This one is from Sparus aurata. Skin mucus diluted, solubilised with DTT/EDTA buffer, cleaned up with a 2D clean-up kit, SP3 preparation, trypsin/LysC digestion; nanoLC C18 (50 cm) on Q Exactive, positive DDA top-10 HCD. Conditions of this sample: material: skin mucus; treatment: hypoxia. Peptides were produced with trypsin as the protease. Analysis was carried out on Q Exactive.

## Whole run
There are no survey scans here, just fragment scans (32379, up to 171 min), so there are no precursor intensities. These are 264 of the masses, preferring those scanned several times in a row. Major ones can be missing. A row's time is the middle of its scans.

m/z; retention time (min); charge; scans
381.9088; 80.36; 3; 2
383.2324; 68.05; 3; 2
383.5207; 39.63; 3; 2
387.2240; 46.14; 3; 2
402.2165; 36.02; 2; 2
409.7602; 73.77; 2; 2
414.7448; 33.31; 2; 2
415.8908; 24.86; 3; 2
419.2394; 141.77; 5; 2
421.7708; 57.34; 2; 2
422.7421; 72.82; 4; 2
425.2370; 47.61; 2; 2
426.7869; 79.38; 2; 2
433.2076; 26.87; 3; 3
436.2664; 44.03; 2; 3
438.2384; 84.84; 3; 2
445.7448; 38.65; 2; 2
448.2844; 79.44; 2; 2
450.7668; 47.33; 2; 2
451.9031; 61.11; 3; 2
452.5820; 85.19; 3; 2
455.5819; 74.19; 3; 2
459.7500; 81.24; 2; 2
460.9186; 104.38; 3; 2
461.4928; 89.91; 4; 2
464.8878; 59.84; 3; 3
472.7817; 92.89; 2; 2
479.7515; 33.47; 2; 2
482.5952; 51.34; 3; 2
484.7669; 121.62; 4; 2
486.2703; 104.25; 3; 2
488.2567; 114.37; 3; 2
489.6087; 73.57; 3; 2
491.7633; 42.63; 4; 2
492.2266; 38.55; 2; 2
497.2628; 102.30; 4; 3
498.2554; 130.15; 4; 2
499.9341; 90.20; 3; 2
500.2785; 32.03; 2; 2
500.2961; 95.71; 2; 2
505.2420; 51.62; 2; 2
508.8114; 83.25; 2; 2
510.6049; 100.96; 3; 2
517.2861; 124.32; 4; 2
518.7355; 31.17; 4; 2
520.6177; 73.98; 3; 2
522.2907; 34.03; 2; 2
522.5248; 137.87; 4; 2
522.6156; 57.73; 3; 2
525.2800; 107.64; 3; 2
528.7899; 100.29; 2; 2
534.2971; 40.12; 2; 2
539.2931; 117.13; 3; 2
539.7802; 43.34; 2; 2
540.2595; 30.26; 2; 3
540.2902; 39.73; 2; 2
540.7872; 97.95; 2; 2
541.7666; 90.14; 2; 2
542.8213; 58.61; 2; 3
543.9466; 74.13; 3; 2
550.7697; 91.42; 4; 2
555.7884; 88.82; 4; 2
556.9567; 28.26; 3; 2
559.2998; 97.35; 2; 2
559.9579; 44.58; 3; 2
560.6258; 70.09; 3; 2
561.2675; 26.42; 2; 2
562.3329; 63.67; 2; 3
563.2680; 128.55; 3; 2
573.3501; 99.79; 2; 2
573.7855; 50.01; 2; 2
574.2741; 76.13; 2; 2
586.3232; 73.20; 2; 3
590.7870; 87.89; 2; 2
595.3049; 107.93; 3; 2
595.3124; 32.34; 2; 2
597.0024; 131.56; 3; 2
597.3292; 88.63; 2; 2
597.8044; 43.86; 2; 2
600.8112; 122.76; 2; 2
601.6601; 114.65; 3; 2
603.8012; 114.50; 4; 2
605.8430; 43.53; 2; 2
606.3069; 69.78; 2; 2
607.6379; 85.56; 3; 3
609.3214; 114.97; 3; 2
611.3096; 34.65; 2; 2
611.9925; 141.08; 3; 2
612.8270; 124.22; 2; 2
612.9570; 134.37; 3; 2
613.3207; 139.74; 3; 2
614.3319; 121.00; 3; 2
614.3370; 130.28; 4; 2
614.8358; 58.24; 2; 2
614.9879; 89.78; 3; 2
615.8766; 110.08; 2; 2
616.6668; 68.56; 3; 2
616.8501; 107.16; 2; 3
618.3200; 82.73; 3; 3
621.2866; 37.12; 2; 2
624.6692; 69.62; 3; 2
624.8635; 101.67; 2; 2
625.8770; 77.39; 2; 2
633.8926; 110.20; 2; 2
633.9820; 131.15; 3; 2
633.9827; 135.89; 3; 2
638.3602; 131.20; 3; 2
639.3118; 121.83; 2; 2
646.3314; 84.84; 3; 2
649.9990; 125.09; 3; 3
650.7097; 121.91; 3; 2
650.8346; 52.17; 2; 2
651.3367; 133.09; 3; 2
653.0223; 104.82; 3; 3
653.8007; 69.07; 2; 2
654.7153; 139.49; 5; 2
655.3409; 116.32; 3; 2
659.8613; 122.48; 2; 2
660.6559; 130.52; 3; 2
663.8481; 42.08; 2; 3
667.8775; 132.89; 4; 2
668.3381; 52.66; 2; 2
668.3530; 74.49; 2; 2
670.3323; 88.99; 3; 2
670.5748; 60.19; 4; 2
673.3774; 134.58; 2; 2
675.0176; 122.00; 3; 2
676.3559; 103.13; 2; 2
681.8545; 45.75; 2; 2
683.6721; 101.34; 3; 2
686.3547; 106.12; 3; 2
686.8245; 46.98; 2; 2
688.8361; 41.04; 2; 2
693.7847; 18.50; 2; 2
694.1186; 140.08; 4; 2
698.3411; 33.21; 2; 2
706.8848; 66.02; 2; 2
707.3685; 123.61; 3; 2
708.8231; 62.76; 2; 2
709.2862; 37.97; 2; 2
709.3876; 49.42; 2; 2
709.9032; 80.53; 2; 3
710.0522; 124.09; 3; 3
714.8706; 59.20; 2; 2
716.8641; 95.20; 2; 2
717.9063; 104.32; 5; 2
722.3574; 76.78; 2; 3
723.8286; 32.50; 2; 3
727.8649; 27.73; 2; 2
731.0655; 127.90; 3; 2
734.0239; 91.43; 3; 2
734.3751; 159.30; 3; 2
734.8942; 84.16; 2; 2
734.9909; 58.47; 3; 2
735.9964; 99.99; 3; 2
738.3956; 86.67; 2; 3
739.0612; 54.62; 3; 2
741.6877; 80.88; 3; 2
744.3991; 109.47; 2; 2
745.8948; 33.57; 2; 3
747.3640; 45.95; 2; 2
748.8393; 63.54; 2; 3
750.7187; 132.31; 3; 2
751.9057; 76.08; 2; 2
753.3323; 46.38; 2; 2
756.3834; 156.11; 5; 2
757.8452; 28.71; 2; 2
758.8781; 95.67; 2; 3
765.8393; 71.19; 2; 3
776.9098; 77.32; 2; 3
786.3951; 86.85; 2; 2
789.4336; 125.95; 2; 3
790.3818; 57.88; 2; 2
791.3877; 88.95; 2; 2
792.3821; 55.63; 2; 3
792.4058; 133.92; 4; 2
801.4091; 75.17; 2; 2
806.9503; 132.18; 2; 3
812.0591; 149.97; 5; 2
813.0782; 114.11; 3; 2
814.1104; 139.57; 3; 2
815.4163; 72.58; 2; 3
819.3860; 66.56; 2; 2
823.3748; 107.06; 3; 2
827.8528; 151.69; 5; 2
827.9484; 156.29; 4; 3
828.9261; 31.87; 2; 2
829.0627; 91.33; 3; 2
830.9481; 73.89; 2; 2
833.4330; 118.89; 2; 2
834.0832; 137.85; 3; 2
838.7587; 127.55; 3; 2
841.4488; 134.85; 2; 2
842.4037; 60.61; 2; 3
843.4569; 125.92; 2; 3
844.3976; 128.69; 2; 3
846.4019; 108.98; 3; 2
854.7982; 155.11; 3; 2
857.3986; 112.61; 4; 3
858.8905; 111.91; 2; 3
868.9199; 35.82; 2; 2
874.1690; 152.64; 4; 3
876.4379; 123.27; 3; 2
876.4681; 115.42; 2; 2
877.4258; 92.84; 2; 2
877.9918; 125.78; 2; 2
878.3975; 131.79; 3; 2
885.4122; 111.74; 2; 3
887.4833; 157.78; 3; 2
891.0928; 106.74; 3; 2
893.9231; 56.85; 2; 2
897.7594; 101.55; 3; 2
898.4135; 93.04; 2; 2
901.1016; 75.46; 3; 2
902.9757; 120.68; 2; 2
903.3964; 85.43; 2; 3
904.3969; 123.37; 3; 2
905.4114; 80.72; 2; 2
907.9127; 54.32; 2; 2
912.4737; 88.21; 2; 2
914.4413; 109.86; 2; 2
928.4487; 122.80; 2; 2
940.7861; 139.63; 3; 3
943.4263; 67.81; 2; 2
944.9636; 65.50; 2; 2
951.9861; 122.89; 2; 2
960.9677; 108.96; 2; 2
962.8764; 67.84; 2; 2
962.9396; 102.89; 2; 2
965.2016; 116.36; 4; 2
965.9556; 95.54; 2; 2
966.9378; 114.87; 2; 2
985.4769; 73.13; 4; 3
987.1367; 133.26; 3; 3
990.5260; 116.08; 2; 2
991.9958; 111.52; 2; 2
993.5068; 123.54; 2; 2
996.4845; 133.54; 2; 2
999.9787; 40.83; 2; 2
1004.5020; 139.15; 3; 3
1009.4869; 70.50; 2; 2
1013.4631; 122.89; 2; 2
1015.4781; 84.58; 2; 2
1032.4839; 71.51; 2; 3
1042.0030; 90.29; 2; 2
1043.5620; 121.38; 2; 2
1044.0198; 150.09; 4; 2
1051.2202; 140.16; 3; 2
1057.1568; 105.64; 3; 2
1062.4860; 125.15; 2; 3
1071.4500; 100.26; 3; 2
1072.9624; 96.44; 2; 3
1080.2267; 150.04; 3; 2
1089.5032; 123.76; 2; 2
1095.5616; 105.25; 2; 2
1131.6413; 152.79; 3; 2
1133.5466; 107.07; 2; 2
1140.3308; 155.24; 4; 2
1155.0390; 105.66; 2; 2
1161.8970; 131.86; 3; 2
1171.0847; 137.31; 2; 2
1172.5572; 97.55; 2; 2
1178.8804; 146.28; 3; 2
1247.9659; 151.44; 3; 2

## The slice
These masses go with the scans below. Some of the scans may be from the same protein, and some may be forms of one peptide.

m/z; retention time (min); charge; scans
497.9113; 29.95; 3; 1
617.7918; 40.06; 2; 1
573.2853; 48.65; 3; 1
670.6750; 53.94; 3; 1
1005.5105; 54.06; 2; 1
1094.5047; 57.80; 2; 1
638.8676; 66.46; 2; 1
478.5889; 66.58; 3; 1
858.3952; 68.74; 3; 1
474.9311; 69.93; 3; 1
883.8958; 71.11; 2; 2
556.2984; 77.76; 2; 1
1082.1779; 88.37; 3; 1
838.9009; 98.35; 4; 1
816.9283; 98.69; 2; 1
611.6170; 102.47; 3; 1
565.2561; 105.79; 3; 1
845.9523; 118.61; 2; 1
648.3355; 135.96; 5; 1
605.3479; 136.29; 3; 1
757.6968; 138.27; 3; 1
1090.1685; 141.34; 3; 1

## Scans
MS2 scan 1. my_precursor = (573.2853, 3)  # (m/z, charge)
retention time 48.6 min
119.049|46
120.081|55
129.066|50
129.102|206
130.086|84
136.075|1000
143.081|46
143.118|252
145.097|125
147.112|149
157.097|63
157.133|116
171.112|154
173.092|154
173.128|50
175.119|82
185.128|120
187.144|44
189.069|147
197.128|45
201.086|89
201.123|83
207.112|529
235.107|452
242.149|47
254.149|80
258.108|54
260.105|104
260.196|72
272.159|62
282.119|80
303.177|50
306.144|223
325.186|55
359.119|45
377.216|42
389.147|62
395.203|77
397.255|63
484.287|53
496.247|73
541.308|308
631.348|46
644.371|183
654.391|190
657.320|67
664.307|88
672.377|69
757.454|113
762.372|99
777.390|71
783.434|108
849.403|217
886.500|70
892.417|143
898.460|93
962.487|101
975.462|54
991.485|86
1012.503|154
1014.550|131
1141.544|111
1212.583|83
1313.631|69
Likeliest peptide: YAAVTAENDEIGSHIK, probability 99%
Protein: Talin 1 (TLN1, A0A671YKN7)
Annotated peaks: 129.102 y1-18, 130.086 y1-17, 136.075 Y immonium, 143.081 AA internal, 143.118 AV-28 internal, 145.097 TA-28 internal, 147.112 y1, 171.112 AV internal, 173.092 TA internal, 173.128 VT-28 internal, 201.086 AE internal, 201.123 VT internal, 207.112 a2, 235.107 b2, 242.149 AAV internal, 254.149 AVT-18 internal, 260.196 y2, 272.159 AVT internal, 282.119 GSH internal, 306.144 b3, 359.119 END internal, 395.203 IGSH internal, 397.255 y3, 484.287 y4, 541.308 y5, 654.391 y6, 657.320 y12^2, 783.434 y7, 898.460 y8, 1012.503 y9, 1141.544 y10, 1212.583 y11, 1313.631 y12
Probably mixed in: MGAEIANQALK (2+, m/z 573.30): 189.069 b2, 260.105 b3, 389.147 b4, 644.371 y6, 757.454 y7, 886.500 y8, 1014.550 y10

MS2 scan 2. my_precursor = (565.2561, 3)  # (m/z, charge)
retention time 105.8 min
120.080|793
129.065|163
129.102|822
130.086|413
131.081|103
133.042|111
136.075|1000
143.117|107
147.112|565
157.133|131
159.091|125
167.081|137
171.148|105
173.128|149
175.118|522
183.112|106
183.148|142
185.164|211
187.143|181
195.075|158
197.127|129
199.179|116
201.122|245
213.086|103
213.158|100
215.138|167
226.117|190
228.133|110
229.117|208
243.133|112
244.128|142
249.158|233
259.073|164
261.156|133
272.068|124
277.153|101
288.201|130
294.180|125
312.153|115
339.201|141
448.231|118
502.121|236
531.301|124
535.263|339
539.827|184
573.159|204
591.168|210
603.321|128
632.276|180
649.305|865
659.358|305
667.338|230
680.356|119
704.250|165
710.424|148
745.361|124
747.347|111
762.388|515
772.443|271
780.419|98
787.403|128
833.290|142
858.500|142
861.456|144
Likeliest peptide: EC(cam)DDAIEVLNSC(cam)IR, probability 99%
Protein: Talin 1 (TLN1, A0A671YKN7)
Annotated peaks: 133.042 C(cam) immonium, 175.118 y1, 272.068 b2-18, 288.201 y2, 448.231 y3, 502.121 b4-18, 535.263 y4, 573.159 b5-18, 591.168 b5, 632.276 y5-17, 649.305 y5, 704.250 b6, 745.361 y6-17, 762.388 y6, 833.290 b7, 861.456 y7

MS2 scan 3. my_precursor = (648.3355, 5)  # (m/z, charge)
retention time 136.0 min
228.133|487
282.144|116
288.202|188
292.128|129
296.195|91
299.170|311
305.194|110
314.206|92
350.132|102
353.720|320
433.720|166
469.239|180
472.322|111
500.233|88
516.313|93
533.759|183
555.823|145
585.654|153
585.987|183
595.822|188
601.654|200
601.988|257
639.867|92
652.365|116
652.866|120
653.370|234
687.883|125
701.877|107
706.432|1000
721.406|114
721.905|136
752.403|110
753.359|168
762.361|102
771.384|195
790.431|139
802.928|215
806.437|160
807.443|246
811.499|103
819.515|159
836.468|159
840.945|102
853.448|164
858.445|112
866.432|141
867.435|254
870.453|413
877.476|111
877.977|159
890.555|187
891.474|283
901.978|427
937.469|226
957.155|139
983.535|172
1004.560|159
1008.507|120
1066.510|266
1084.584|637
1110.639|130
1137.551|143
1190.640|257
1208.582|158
Likeliest peptide: NLAAPIRPSEEGAEPTTEAIWLTHHVELR, probability 90%
Protein: Dynactin subunit 4 (DCTN4, A0A671U0D3)
Annotated peaks: 228.133 b2, 282.144 b3-17, 288.202 y2, 299.170 b3, 500.233 PTTEA internal, 516.313 y4, 595.822 y9^2, 601.654 y15^3, 601.988 y15^3 13C, 652.365 y10^2, 652.866 y10^2 13C, 653.370 y5, 687.883 y11^2, 752.403 y12^2, 790.431 y6, 802.928 y13^2, 853.448 y14^2, 891.474 y7, 901.978 y15^2, 1004.560 y8, 1190.640 y9

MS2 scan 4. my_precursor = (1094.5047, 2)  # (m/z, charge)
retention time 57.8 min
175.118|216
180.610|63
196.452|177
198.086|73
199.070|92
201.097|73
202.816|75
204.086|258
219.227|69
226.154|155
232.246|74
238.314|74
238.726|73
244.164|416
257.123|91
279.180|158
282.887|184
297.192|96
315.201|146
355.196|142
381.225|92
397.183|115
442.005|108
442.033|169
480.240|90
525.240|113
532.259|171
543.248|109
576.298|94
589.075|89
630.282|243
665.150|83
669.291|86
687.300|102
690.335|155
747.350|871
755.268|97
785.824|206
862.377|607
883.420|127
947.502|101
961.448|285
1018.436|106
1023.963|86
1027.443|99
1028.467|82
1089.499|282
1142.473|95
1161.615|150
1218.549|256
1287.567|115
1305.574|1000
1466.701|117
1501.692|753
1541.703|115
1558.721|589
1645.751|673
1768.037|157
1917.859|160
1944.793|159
Likeliest peptide: AAAGGSQSGPVSEQVDGGTGNWR, probability 99%
Protein: Dynamin-1-like protein (DNM1L, A0A671VEB2)
Annotated peaks: 175.118 y1, 257.123 AAGG internal, 397.183 b6-18, 525.240 b7-18, 532.259 y4, 543.248 b7, 630.282 b8, 669.291 b9-18, 687.300 b9, 690.335 y6, 747.350 y7, 862.377 y8, 883.420 b11, 961.448 y9, 1089.499 y10, 1218.549 y11, 1287.567 y12-18, 1305.574 y12, 1501.692 y14, 1541.703 y15-17, 1558.721 y15, 1645.751 y16, 1917.859 y19

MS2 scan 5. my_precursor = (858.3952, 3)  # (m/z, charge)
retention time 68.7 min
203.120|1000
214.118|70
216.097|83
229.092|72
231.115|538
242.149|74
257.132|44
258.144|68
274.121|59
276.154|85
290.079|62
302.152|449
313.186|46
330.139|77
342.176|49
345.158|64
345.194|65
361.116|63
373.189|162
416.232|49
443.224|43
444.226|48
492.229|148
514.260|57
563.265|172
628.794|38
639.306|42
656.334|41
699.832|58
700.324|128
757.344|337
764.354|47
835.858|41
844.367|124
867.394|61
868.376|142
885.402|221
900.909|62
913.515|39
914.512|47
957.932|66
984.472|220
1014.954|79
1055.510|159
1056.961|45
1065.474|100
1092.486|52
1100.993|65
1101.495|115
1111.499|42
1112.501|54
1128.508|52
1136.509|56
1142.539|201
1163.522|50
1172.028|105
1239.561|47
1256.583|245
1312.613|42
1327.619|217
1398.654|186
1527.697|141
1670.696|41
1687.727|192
Likeliest peptide: MVAAATNNLC(cam)EAANSAVQGHASEEK, probability 99%
Protein: Talin 1 (TLN1, A0A671YKN7)
Annotated peaks: 203.120 a2, 214.118 AAA internal, 216.097 TN internal, 229.092 NN internal, 231.115 b2, 242.149 VAA internal, 258.144 y2-18, 274.121 LC(cam) internal, 276.154 y2, 290.079 C(cam)E internal, 302.152 b3, 313.186 VAAA internal, 330.139 TNN internal, 342.176 NNL internal, 345.194 a4, 361.116 C(cam)EA internal, 373.189 b4, 416.232 a5, 443.224 TNNL internal, 444.226 b5, 492.229 y4, 563.265 y5, 628.794 y12^2, 699.832 y14^2, 700.324 y6, 757.344 y7, 764.354 y15^2, 835.858 y16-17^2, 844.367 y16^2, 867.394 y8-18, 868.376 y8-17, 885.402 y8, 900.909 y17^2, 957.932 y18^2, 984.472 y9, 1014.954 y19^2, 1055.510 y10, 1056.961 y20-17^2, 1065.474 y20^2, 1092.486 y21-17^2, 1100.993 y21^2, 1101.495 y21^2 13C, 1136.509 y22^2, 1142.539 y11, 1163.522 y23-17^2, 1172.028 y23^2, 1239.561 y12-17, 1256.583 y12, 1327.619 y13, 1398.654 y14, 1527.697 y15, 1670.696 y16-17, 1687.727 y16

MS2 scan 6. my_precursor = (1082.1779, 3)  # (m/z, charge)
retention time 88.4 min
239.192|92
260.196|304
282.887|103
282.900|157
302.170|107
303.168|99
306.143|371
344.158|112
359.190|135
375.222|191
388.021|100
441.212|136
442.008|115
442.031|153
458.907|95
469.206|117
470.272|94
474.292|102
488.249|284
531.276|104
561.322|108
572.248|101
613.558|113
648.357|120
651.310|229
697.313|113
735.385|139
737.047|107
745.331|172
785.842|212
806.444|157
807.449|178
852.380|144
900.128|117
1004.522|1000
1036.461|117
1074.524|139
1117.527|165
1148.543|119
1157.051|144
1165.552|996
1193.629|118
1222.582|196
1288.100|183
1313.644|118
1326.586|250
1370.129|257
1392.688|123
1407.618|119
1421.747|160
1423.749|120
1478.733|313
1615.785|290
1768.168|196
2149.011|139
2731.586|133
Likeliest peptide: TVTGFYMNPSASGDSIHSTSAQPTASSSVDIK via the M+1 peak, probability 90%
Protein: DENN domain containing 4C (DENND4C, A0A671YX40)
Annotated peaks: 260.196 y2, 302.170 b3, 306.143 TGF internal, 359.190 b4, 375.222 y3, 469.206 TGFY internal, 474.292 y4, 488.249 b5-18, 561.322 y5, 648.357 y6, 651.310 b6-18, 735.385 y7, 1004.522 y10, 1157.051 y24-17^2, 1165.552 y24^2, 1222.582 y25^2, 1288.100 y26^2, 1478.733 y15, 1615.785 y16

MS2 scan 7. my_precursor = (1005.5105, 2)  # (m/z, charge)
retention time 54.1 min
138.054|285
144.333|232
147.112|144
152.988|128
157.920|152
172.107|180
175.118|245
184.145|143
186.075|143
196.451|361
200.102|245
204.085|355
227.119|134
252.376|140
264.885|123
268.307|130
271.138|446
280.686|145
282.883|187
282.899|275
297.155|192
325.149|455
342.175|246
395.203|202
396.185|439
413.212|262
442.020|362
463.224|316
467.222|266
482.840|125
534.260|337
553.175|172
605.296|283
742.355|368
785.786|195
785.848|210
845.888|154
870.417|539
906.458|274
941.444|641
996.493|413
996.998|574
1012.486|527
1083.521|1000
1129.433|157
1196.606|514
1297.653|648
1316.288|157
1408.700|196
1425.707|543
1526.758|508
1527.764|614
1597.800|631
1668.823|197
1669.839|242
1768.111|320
Likeliest peptide: QAAAAATQTIAAAQHAASSNR, probability 99%
Protein: Talin 1 (TLN1, A0A671YKN7)
Annotated peaks: 172.107 a2, 175.118 y1, 200.102 b2, 271.138 b3, 325.149 b4-17, 342.175 b4, 395.203 b5-18, 396.185 b5-17, 413.212 b5, 463.224 y4, 467.222 b6-17, 534.260 y5, 605.296 y6, 742.355 y7, 870.417 y8, 941.444 y9, 996.493 parent-18^2, 996.998 parent-17^2, 1012.486 y10, 1083.521 y11, 1196.606 y12, 1297.653 y13, 1425.707 y14, 1526.758 y15, 1527.764 y15 13C, 1597.800 y16, 1668.823 y17, 1669.839 y17 13C

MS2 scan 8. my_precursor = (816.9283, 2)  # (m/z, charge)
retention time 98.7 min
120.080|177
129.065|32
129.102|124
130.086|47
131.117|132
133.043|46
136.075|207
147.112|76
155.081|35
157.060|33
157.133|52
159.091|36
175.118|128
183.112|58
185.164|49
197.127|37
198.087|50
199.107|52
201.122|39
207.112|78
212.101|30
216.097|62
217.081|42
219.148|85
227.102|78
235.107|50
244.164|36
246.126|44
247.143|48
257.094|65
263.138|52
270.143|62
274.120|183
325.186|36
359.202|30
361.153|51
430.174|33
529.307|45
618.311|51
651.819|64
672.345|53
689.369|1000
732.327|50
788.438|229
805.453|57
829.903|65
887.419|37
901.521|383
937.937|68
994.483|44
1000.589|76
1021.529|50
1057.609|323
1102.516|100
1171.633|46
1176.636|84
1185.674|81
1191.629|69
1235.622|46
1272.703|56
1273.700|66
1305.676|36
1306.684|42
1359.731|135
Likeliest peptide: LC(cam)SSQGVLVPGGFGVR, probability 99%
Protein: CTP synthase (CTPS1, A0A671WKC8)
Annotated peaks: 120.080 F immonium, 133.043 C(cam) immonium, 155.081 PG internal, 175.118 y1, 197.127 VP internal, 198.087 SQ-18 internal, 212.101 PGG internal, 216.097 SQ internal, 246.126 a2, 274.120 b2, 361.153 b3, 430.174 b4-18, 529.307 y11^2, 672.345 y7-17, 689.369 y7, 732.327 b7, 788.438 y8, 901.521 y9, 1000.589 y10, 1057.609 y11, 1185.674 y12, 1272.703 y13, 1273.700 y13 13C, 1359.731 y14

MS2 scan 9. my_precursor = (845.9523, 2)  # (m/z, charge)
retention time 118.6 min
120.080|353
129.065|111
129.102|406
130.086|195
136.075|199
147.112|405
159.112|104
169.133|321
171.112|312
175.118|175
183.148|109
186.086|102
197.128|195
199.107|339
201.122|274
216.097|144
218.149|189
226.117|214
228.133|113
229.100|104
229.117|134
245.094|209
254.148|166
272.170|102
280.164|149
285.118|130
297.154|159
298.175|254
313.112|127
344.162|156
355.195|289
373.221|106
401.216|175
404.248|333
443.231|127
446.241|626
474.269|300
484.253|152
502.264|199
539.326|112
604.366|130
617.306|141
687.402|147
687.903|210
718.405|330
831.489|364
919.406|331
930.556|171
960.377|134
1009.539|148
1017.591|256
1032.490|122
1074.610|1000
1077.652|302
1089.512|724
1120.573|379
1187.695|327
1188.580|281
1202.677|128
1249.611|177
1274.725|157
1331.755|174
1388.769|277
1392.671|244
Likeliest peptide: SSQGGSLGSVINSISGIK, probability 99%
Protein: DENN domain containing 4C (DENND4C, A0A671YX40)
Annotated peaks: 129.102 y1-18, 130.086 y1-17, 147.112 y1, 285.118 b3-18, 404.248 y4, 604.366 y6, 718.405 y7, 831.489 y8, 930.556 y9, 1017.591 y10, 1074.610 y11, 1187.695 y12, 1274.725 y13, 1331.755 y14, 1388.769 y15
Probably mixed in: TPVGFVGLGNMGNPMAK (2+, m/z 845.43): 199.107 b2, 218.149 y2, 298.175 b3, 355.195 b4, 446.241 y4, 502.264 b5, 617.306 y6, 919.406 y9, 1032.490 y10, 1089.512 y11, 1188.580 y12, 1392.671 y14

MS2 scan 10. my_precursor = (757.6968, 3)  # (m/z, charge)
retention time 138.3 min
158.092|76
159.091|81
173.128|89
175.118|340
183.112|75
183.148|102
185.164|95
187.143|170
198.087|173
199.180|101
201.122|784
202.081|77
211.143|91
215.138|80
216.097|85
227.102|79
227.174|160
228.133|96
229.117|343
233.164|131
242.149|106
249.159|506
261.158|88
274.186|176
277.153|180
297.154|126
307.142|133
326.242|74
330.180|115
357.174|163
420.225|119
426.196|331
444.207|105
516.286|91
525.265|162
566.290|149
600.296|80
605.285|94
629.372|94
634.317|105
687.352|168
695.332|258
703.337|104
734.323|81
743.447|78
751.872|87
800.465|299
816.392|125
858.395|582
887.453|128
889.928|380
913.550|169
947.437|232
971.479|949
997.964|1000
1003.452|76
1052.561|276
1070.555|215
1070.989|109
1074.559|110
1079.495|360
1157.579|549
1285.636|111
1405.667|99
Likeliest peptide: IYTDFEEIRQEIEAETER, probability 99%
Protein: Dynamin-1-like protein (DNM1L, A0A671VEB2)
Annotated peaks: 158.092 y1-17, 175.118 y1, 249.159 a2, 277.153 b2, 605.285 y5, 687.352 y11^2, 734.323 y6, 751.872 y12^2, 816.392 y13^2, 889.928 y14^2, 947.437 y15^2, 997.964 y16^2, 1070.989 y17-17^2, 1079.495 y17^2

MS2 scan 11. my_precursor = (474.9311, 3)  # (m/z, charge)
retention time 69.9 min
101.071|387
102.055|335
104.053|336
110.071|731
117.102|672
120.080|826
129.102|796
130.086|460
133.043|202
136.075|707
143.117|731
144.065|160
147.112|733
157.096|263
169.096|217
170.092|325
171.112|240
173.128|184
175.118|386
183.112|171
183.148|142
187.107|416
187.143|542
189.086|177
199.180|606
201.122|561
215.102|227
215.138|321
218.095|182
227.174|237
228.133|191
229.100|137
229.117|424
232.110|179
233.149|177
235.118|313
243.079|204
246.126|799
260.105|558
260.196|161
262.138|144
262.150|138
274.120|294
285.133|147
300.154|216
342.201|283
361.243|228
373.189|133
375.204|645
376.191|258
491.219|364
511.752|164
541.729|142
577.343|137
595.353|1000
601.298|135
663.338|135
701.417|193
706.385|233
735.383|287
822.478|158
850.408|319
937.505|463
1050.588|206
Likeliest peptide: VC(cam)LLDVQPHTIK, probability 99%
Protein: MAGUK p55 scaffold protein 7a (MPP7, A0A671YN75)
Annotated peaks: 101.071 Q immonium, 110.071 H immonium, 129.102 y1-18, 130.086 y1-17, 133.043 C(cam) immonium, 147.112 y1, 232.110 a2, 260.105 b2, 260.196 y2, 342.201 LLD internal, 361.243 y3, 373.189 b3, 577.343 y5-18, 595.353 y5, 601.298 b5, 706.385 y6-17, 822.478 y7, 937.505 y8, 1050.588 y9

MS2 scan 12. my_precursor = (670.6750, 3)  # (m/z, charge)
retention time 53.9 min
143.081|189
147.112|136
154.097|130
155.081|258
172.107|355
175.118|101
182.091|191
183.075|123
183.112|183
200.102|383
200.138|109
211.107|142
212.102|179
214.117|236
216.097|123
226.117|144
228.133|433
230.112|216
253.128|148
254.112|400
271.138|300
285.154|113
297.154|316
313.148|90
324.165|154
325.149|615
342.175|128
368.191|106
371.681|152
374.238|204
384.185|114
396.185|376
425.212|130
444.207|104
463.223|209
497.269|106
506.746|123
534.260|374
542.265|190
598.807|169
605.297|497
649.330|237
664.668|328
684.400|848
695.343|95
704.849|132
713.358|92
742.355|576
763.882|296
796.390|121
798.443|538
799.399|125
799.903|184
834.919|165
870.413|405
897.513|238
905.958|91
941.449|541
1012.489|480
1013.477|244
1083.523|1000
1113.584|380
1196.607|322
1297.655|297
Same neutral mass as scan 7, at another charge and at about the same time. Shared peaks include that scan's y6, y7, y8, y9, y10, y11, y12 and y13.
Likeliest peptide: QAAAAATQTIAAAQHAASSNR, probability 99%
Protein: Talin 1 (TLN1, A0A671YKN7)
Annotated peaks: 143.081 AA internal, 172.107 a2, 175.118 y1, 182.091 b2-18, 183.075 b2-17, 200.102 b2, 212.102 TQ-18 internal, 214.117 AAA internal, 230.112 TQ internal, 253.128 b3-18, 254.112 b3-17, 271.138 b3, 285.154 AAAA internal, 324.165 b4-18, 325.149 b4-17, 342.175 b4, 371.681 y7^2, 396.185 b5-17, 463.223 y4, 506.746 y10^2, 534.260 y5, 542.265 y11^2, 598.807 y12^2, 605.297 y6, 649.330 y13^2, 664.668 parent-18^3, 695.343 b8-18, 704.849 y14-17^2, 713.358 b8, 742.355 y7, 763.882 y15^2, 796.390 b9-18, 799.399 y16^2, 799.903 y16^2 13C, 834.919 y17^2, 870.413 y8, 905.958 y19^2, 941.449 y9, 1012.489 y10, 1083.523 y11, 1196.607 y12, 1297.655 y13

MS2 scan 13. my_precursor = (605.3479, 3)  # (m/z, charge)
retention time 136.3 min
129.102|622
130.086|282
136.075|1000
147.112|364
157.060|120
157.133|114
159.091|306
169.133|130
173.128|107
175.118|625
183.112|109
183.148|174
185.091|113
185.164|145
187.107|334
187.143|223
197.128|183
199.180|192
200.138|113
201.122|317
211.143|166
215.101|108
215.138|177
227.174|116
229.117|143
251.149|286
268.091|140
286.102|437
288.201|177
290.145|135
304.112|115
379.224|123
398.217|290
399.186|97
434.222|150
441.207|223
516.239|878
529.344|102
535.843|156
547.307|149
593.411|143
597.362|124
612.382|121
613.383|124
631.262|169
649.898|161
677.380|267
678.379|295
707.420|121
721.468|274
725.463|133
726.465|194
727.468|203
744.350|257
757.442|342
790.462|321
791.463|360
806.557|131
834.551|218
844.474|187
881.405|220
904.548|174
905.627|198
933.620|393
Likeliest peptide: RPLILQLVHIDPEDR, probability 99%
Protein: Dynamin-1-like protein (DNM1L, A0A671VEB2)
Annotated peaks: 175.118 y1, 288.201 b5-18^2, 290.145 y2, 441.207 y7^2, 516.239 y4, 535.843 b9^2, 593.411 b5, 631.262 y5, 649.898 b11^2, 721.468 b6, 744.350 y6, 806.557 a7, 834.551 b7, 881.405 y7, 905.627 a8, 933.620 b8

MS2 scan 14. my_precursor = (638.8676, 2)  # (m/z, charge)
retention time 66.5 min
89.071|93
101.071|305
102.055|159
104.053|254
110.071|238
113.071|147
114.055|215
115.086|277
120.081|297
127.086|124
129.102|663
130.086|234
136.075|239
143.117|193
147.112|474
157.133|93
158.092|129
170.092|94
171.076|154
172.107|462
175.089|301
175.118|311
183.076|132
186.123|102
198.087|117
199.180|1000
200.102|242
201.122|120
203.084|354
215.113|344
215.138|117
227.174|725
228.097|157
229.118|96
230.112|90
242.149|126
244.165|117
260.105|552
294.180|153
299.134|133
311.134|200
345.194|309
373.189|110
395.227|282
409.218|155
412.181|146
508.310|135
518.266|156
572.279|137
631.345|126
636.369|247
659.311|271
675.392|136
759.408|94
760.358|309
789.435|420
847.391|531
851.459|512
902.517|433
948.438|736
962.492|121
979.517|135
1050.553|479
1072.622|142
Likeliest peptide: ILAQSQGAITFK, probability 99%
Protein: MAGUK p55 scaffold protein 7a (MPP7, A0A671YN75)
Annotated peaks: 101.071 Q immonium, 120.081 F immonium, 129.102 y1-18, 130.086 y1-17, 147.112 y1, 199.180 a2, 227.174 b2, 242.149 GAI internal, 294.180 y2, 395.227 y3, 508.310 y4, 636.369 y6, 851.459 y8, 962.492 y9-17, 979.517 y9, 1050.553 y10

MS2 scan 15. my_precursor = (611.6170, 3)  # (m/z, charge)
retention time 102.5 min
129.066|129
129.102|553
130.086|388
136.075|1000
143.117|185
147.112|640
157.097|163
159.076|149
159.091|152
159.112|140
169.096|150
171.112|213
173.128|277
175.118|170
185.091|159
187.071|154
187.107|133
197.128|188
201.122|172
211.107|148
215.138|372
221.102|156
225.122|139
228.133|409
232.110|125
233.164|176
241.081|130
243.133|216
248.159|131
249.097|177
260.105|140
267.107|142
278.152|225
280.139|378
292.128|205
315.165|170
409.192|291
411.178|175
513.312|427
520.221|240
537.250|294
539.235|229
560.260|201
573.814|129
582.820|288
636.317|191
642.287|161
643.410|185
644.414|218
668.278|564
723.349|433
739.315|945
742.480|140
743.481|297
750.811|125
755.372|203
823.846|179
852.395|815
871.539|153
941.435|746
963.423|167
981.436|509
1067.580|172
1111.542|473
Likeliest peptide: AAHMQEALEESVQMMK, probability 99%
Protein: Talin 1 (TLN1, A0A671YKN7)
Annotated peaks: 129.102 y1-18, 130.086 y1-17, 147.112 y1, 278.152 y2, 280.139 b3, 315.165 SVQ internal, 409.192 y3, 411.178 b4, 520.221 y4-17, 537.250 y4, 539.235 b5, 636.317 y5, 668.278 b6, 723.349 y6, 739.315 b7, 852.395 b8, 963.423 b9-18, 981.436 b9

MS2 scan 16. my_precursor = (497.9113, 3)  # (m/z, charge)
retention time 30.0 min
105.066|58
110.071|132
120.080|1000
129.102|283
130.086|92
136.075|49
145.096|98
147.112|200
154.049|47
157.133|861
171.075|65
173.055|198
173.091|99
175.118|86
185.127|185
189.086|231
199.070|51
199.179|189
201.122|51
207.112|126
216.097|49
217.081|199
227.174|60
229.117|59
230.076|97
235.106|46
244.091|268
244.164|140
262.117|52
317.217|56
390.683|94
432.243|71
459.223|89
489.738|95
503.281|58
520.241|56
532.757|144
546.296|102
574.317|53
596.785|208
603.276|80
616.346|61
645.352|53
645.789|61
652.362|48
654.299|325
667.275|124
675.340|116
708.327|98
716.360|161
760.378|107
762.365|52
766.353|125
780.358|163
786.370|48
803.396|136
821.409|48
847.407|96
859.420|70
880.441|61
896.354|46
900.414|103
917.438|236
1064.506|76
Likeliest peptide: ALDGAFNQENREK, probability 99%
Protein: Talin 1 (TLN1, A0A671YKN7)
Annotated peaks: 120.080 F immonium, 129.102 y1-18, 130.086 y1-17, 147.112 y1, 157.133 a2, 173.055 DG internal, 185.127 b2, 201.122 LD-28 internal, 216.097 EN-28 internal, 229.117 LD internal, 244.091 EN internal, 262.117 FN internal, 459.223 y7^2, 532.757 y8^2, 546.296 y4, 596.785 y10^2, 645.789 y11-17^2, 654.299 y11^2, 675.340 y5, 786.370 y6-17, 803.396 y6, 900.414 y7-17, 917.438 y7, 1064.506 y8

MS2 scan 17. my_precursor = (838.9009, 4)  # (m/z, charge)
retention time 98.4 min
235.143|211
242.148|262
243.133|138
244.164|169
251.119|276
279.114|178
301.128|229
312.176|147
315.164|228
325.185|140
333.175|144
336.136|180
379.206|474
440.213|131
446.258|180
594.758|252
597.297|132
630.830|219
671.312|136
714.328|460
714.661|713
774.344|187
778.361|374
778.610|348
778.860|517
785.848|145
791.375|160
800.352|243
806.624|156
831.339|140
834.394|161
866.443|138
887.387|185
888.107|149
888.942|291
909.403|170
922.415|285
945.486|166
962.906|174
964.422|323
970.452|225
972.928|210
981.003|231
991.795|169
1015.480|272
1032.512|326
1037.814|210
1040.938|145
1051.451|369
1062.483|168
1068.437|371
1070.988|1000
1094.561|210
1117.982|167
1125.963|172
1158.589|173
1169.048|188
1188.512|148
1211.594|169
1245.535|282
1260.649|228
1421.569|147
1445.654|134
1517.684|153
Likeliest peptide: LQHYEESKPVPVQDNAASLGHEMSEELEGK via the M+1 peak, probability 99%
Protein: MAGUK p55 scaffold protein 7a (MPP7, A0A671YN75)
Annotated peaks: 242.148 b2, 243.133 EL internal, 301.128 HY internal, 315.164 y3-18, 325.185 PVQ internal, 333.175 y3, 379.206 b3, 440.213 PVQD internal, 446.258 y4, 594.758 y10^2, 597.297 b10-18^2, 671.312 b5, 714.328 y20^3, 714.661 y20^3 13C, 774.344 y7-17, 778.361 y28^4, 778.610 y28^4 13C, 778.860 y28^4 13C2, 785.848 y15-17^2, 791.375 y7, 800.352 b6, 834.394 parent-17^4, 887.387 b7, 922.415 y8, 964.422 y18-17^2, 972.928 y18^2, 991.795 y27^3, 1015.480 b8, 1051.451 y9, 1062.483 y20-17^2, 1070.988 y20^2, 1169.048 y22^2, 1188.512 y10, 1211.594 b10, 1245.535 y11, 1445.654 y13

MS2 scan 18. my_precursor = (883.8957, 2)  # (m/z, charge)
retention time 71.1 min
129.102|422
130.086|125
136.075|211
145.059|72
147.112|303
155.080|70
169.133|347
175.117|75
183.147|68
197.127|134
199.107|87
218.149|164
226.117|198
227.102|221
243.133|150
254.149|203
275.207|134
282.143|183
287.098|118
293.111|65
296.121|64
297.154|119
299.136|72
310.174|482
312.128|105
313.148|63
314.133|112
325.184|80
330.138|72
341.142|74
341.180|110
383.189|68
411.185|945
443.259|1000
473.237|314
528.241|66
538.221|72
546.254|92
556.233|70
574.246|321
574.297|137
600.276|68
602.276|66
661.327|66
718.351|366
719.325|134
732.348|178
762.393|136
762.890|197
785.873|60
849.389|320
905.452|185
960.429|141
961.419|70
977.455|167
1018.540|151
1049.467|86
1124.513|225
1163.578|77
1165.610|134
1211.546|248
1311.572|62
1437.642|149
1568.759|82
Likeliest peptide: SGAGGPESFQMGSMPQAK, probability 99%
Protein: Talin 1 (TLN1, A0A671YKN7)
Annotated peaks: 129.102 y1-18, 130.086 y1-17, 145.059 b2, 147.112 y1, 218.149 y2, 296.121 PES-18 internal, 297.154 PQA internal, 312.128 b5-18, 314.133 PES internal, 330.138 b5, 341.142 GGPE internal, 443.259 y4, 528.241 a7, 538.221 b7-18, 556.233 b7, 574.297 y5, 661.327 y6, 718.351 y7, 719.325 y13^2, 849.389 y8, 960.429 y9-17, 977.455 y9, 1124.513 y10, 1211.546 y11, 1437.642 y13

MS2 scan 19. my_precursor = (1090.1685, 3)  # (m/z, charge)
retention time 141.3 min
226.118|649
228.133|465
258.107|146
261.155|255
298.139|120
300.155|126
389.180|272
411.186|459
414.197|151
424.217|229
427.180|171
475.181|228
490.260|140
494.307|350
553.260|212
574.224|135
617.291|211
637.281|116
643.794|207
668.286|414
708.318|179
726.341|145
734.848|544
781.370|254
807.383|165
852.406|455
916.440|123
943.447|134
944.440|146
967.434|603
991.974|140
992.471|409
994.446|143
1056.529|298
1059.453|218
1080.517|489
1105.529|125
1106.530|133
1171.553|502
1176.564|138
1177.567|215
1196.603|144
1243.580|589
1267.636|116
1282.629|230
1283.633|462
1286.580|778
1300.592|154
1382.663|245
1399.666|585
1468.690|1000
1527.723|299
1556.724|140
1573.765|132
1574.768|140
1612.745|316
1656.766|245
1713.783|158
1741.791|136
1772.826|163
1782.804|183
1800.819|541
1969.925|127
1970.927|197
Likeliest peptide: NLSEVDRELDDLQEGSPQYLDALDEYNK, probability 90%
Protein: Occludin a (OCLN, A0A671TRS2)
Annotated peaks: 226.118 PQ internal, 228.133 b2, 258.107 QE internal, 261.155 y2, 298.139 b3-17, 300.155 LDA internal, 389.180 PQY internal, 424.217 y3, 427.180 b4-17, 553.260 y4, 617.291 PQYLD internal, 643.794 b11^2, 668.286 y5, 726.341 y12-17^2, 734.848 y12^2, 781.370 y6, 852.406 y7, 943.447 b8, 967.434 y8, 991.974 y17^2, 1056.529 b9, 1080.517 y9, 1171.553 b10, 1243.580 y10, 1286.580 b11, 1399.666 b12, 1468.690 y12, 1527.723 b13, 1612.745 y14, 1656.766 b14, 1713.783 b15, 1741.791 y15, 1772.826 a16, 1782.804 b16-18, 1800.819 b16
Probably mixed in: KYTAPAVC(cam)FMIPPTDPEAVAIADNMASQQK (3+, m/z 1088.87): 490.260 y4, 1105.529 y10, 1176.564 y11, 1282.629 b11

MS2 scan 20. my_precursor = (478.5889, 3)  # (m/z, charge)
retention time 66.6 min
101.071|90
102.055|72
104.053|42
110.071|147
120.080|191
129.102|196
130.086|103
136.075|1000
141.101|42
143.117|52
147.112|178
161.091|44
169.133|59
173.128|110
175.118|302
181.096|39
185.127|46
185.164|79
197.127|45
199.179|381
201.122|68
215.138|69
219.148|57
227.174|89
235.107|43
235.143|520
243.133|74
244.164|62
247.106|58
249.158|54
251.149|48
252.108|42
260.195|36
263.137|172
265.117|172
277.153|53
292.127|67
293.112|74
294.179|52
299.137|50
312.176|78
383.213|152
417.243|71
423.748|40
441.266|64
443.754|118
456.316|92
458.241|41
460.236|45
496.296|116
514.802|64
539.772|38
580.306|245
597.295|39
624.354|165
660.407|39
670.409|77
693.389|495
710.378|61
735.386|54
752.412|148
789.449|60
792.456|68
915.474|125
Likeliest peptide: LIEYYQQLAHR, probability 99%
Protein: Dynactin subunit 4 (DCTN4, A0A671U0D3)
Annotated peaks: 101.071 Q immonium, 102.055 E immonium, 110.071 H immonium, 136.075 Y immonium, 175.118 y1, 199.179 a2, 227.174 b2, 312.176 y2, 383.213 y3, 458.241 y7^2, 496.296 y4, 539.772 y8^2, 624.354 y5, 735.386 y6-17, 752.412 y6, 915.474 y7

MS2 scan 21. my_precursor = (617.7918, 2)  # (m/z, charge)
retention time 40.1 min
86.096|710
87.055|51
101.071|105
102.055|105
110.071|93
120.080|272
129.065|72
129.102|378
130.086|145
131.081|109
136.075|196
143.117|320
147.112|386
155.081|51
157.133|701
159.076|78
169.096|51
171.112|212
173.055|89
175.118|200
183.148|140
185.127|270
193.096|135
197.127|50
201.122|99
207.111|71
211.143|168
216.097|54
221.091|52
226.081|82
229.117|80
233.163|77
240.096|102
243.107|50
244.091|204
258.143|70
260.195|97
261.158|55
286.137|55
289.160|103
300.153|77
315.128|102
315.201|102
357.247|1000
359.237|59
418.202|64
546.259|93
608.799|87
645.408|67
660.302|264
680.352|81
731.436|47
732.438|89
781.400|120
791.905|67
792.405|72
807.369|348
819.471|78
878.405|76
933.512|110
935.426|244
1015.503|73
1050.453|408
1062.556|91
Against scan 16, this peptide measures about 257.14 Da lighter. The peaks in common include that scan's b2. Shifted by that mass: scan 16's y4 to 289.160 (y2 here), y5 to 418.202 (y3 here), y6 to 546.259 (y4 here), y7 to 660.302 (y5 here), y8 to 807.369 (y6 here).
Likeliest peptide: ALDGAFNQENR, probability 99%
Protein: Talin 1 (TLN1, A0A671YKN7)
Annotated peaks: 86.096 L/I immonium, 87.055 N immonium, 101.071 Q immonium, 102.055 E immonium, 120.080 F immonium, 157.133 a2, 175.118 y1, 185.127 b2, 244.091 DGA internal, 286.137 LDG internal, 289.160 y2, 300.153 b3, 418.202 y3, 546.259 y4, 660.302 y5, 807.369 y6, 878.405 y7, 935.426 y8, 1050.453 y9

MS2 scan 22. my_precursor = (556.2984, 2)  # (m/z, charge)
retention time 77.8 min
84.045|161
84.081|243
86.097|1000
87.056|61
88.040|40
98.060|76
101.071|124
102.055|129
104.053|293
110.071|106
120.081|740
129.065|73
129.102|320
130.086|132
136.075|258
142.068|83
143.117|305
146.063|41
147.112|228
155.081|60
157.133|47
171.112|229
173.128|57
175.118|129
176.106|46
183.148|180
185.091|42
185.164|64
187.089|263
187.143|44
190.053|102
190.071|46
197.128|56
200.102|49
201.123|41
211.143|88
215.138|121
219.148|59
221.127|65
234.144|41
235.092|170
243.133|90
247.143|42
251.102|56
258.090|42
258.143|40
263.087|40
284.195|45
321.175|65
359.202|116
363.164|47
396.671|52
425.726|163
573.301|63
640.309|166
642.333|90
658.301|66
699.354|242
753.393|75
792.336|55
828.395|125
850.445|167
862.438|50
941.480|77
Likeliest peptide: AVLEGPWPSR, probability 99%
Protein: DENN domain containing 4C (DENND4C, A0A671YX40)
Annotated peaks: 84.045 E-18 immonium, 86.097 L/I immonium, 102.055 E immonium, 143.117 a2, 171.112 b2, 175.118 y1, 284.195 b3, 359.202 y3, 642.333 y5, 699.354 y6, 753.393 b7, 828.395 y7, 850.445 b8, 941.480 y8

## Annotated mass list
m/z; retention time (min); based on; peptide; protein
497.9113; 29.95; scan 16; ALDGAFNQENREK; TLN1
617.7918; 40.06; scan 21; ALDGAFNQENR; TLN1
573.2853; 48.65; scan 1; YAAVTAENDEIGSHIK; TLN1
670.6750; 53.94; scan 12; QAAAAATQTIAAAQHAASSNR; TLN1
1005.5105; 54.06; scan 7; QAAAAATQTIAAAQHAASSNR; TLN1
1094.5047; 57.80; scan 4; AAAGGSQSGPVSEQVDGGTGNWR; DNM1L
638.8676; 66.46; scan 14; ILAQSQGAITFK; MPP7
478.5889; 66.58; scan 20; LIEYYQQLAHR; DCTN4
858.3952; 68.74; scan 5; MVAAATNNLC(cam)EAANSAVQGHASEEK; TLN1
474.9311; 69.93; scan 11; VC(cam)LLDVQPHTIK; MPP7
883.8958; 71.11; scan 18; SGAGGPESFQMGSMPQAK; TLN1
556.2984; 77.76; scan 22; AVLEGPWPSR; DENND4C
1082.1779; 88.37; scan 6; TVTGFYMNPSASGDSIHSTSAQPTASSSVDIK via the M+1 peak; DENND4C
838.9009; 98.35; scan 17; LQHYEESKPVPVQDNAASLGHEMSEELEGK via the M+1 peak; MPP7
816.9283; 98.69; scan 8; LC(cam)SSQGVLVPGGFGVR; CTPS1
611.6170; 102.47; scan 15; AAHMQEALEESVQMMK; TLN1
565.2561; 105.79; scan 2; EC(cam)DDAIEVLNSC(cam)IR; TLN1
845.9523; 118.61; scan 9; SSQGGSLGSVINSISGIK; DENND4C
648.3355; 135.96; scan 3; NLAAPIRPSEEGAEPTTEAIWLTHHVELR; DCTN4
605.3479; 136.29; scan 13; RPLILQLVHIDPEDR; DNM1L
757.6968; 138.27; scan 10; IYTDFEEIRQEIEAETER; DNM1L
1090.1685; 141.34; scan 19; NLSEVDRELDDLQEGSPQYLDALDEYNK; OCLN

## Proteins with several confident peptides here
- Scans 1, 2, 5, 7, 12, 15, 16, 18 and 21: 8 peptides of Talin 1 (TLN1, A0A671YKN7). These scans cover residues 455-472, 923-943, 1544-1556, 1659-1672, 1760-1775, 1873-1888 and 2370-2394 of its 2514 residues.
- Scans 3 and 20: 2 peptides of Dynactin subunit 4 (DCTN4, A0A671U0D3). These scans cover residues 147-157 and 435-463 of its 469 residues.
- Scans 4, 10 and 13: 3 peptides of Dynamin-1-like protein (DNM1L, A0A671VEB2). These scans cover residues 61-75, 109-126 and 563-585 of its 728 residues.
- Scans 6, 9 and 22: 3 peptides of DENN domain containing 4C (DENND4C, A0A671YX40). These scans cover residues 865-874, 1351-1368 and 1562-1593 of its 1925 residues.
- Scans 11, 14 and 17: 3 peptides of MAGUK p55 scaffold protein 7a (MPP7, A0A671YN75). These scans cover residues 57-86, 204-215 and 500-511 of its 615 residues.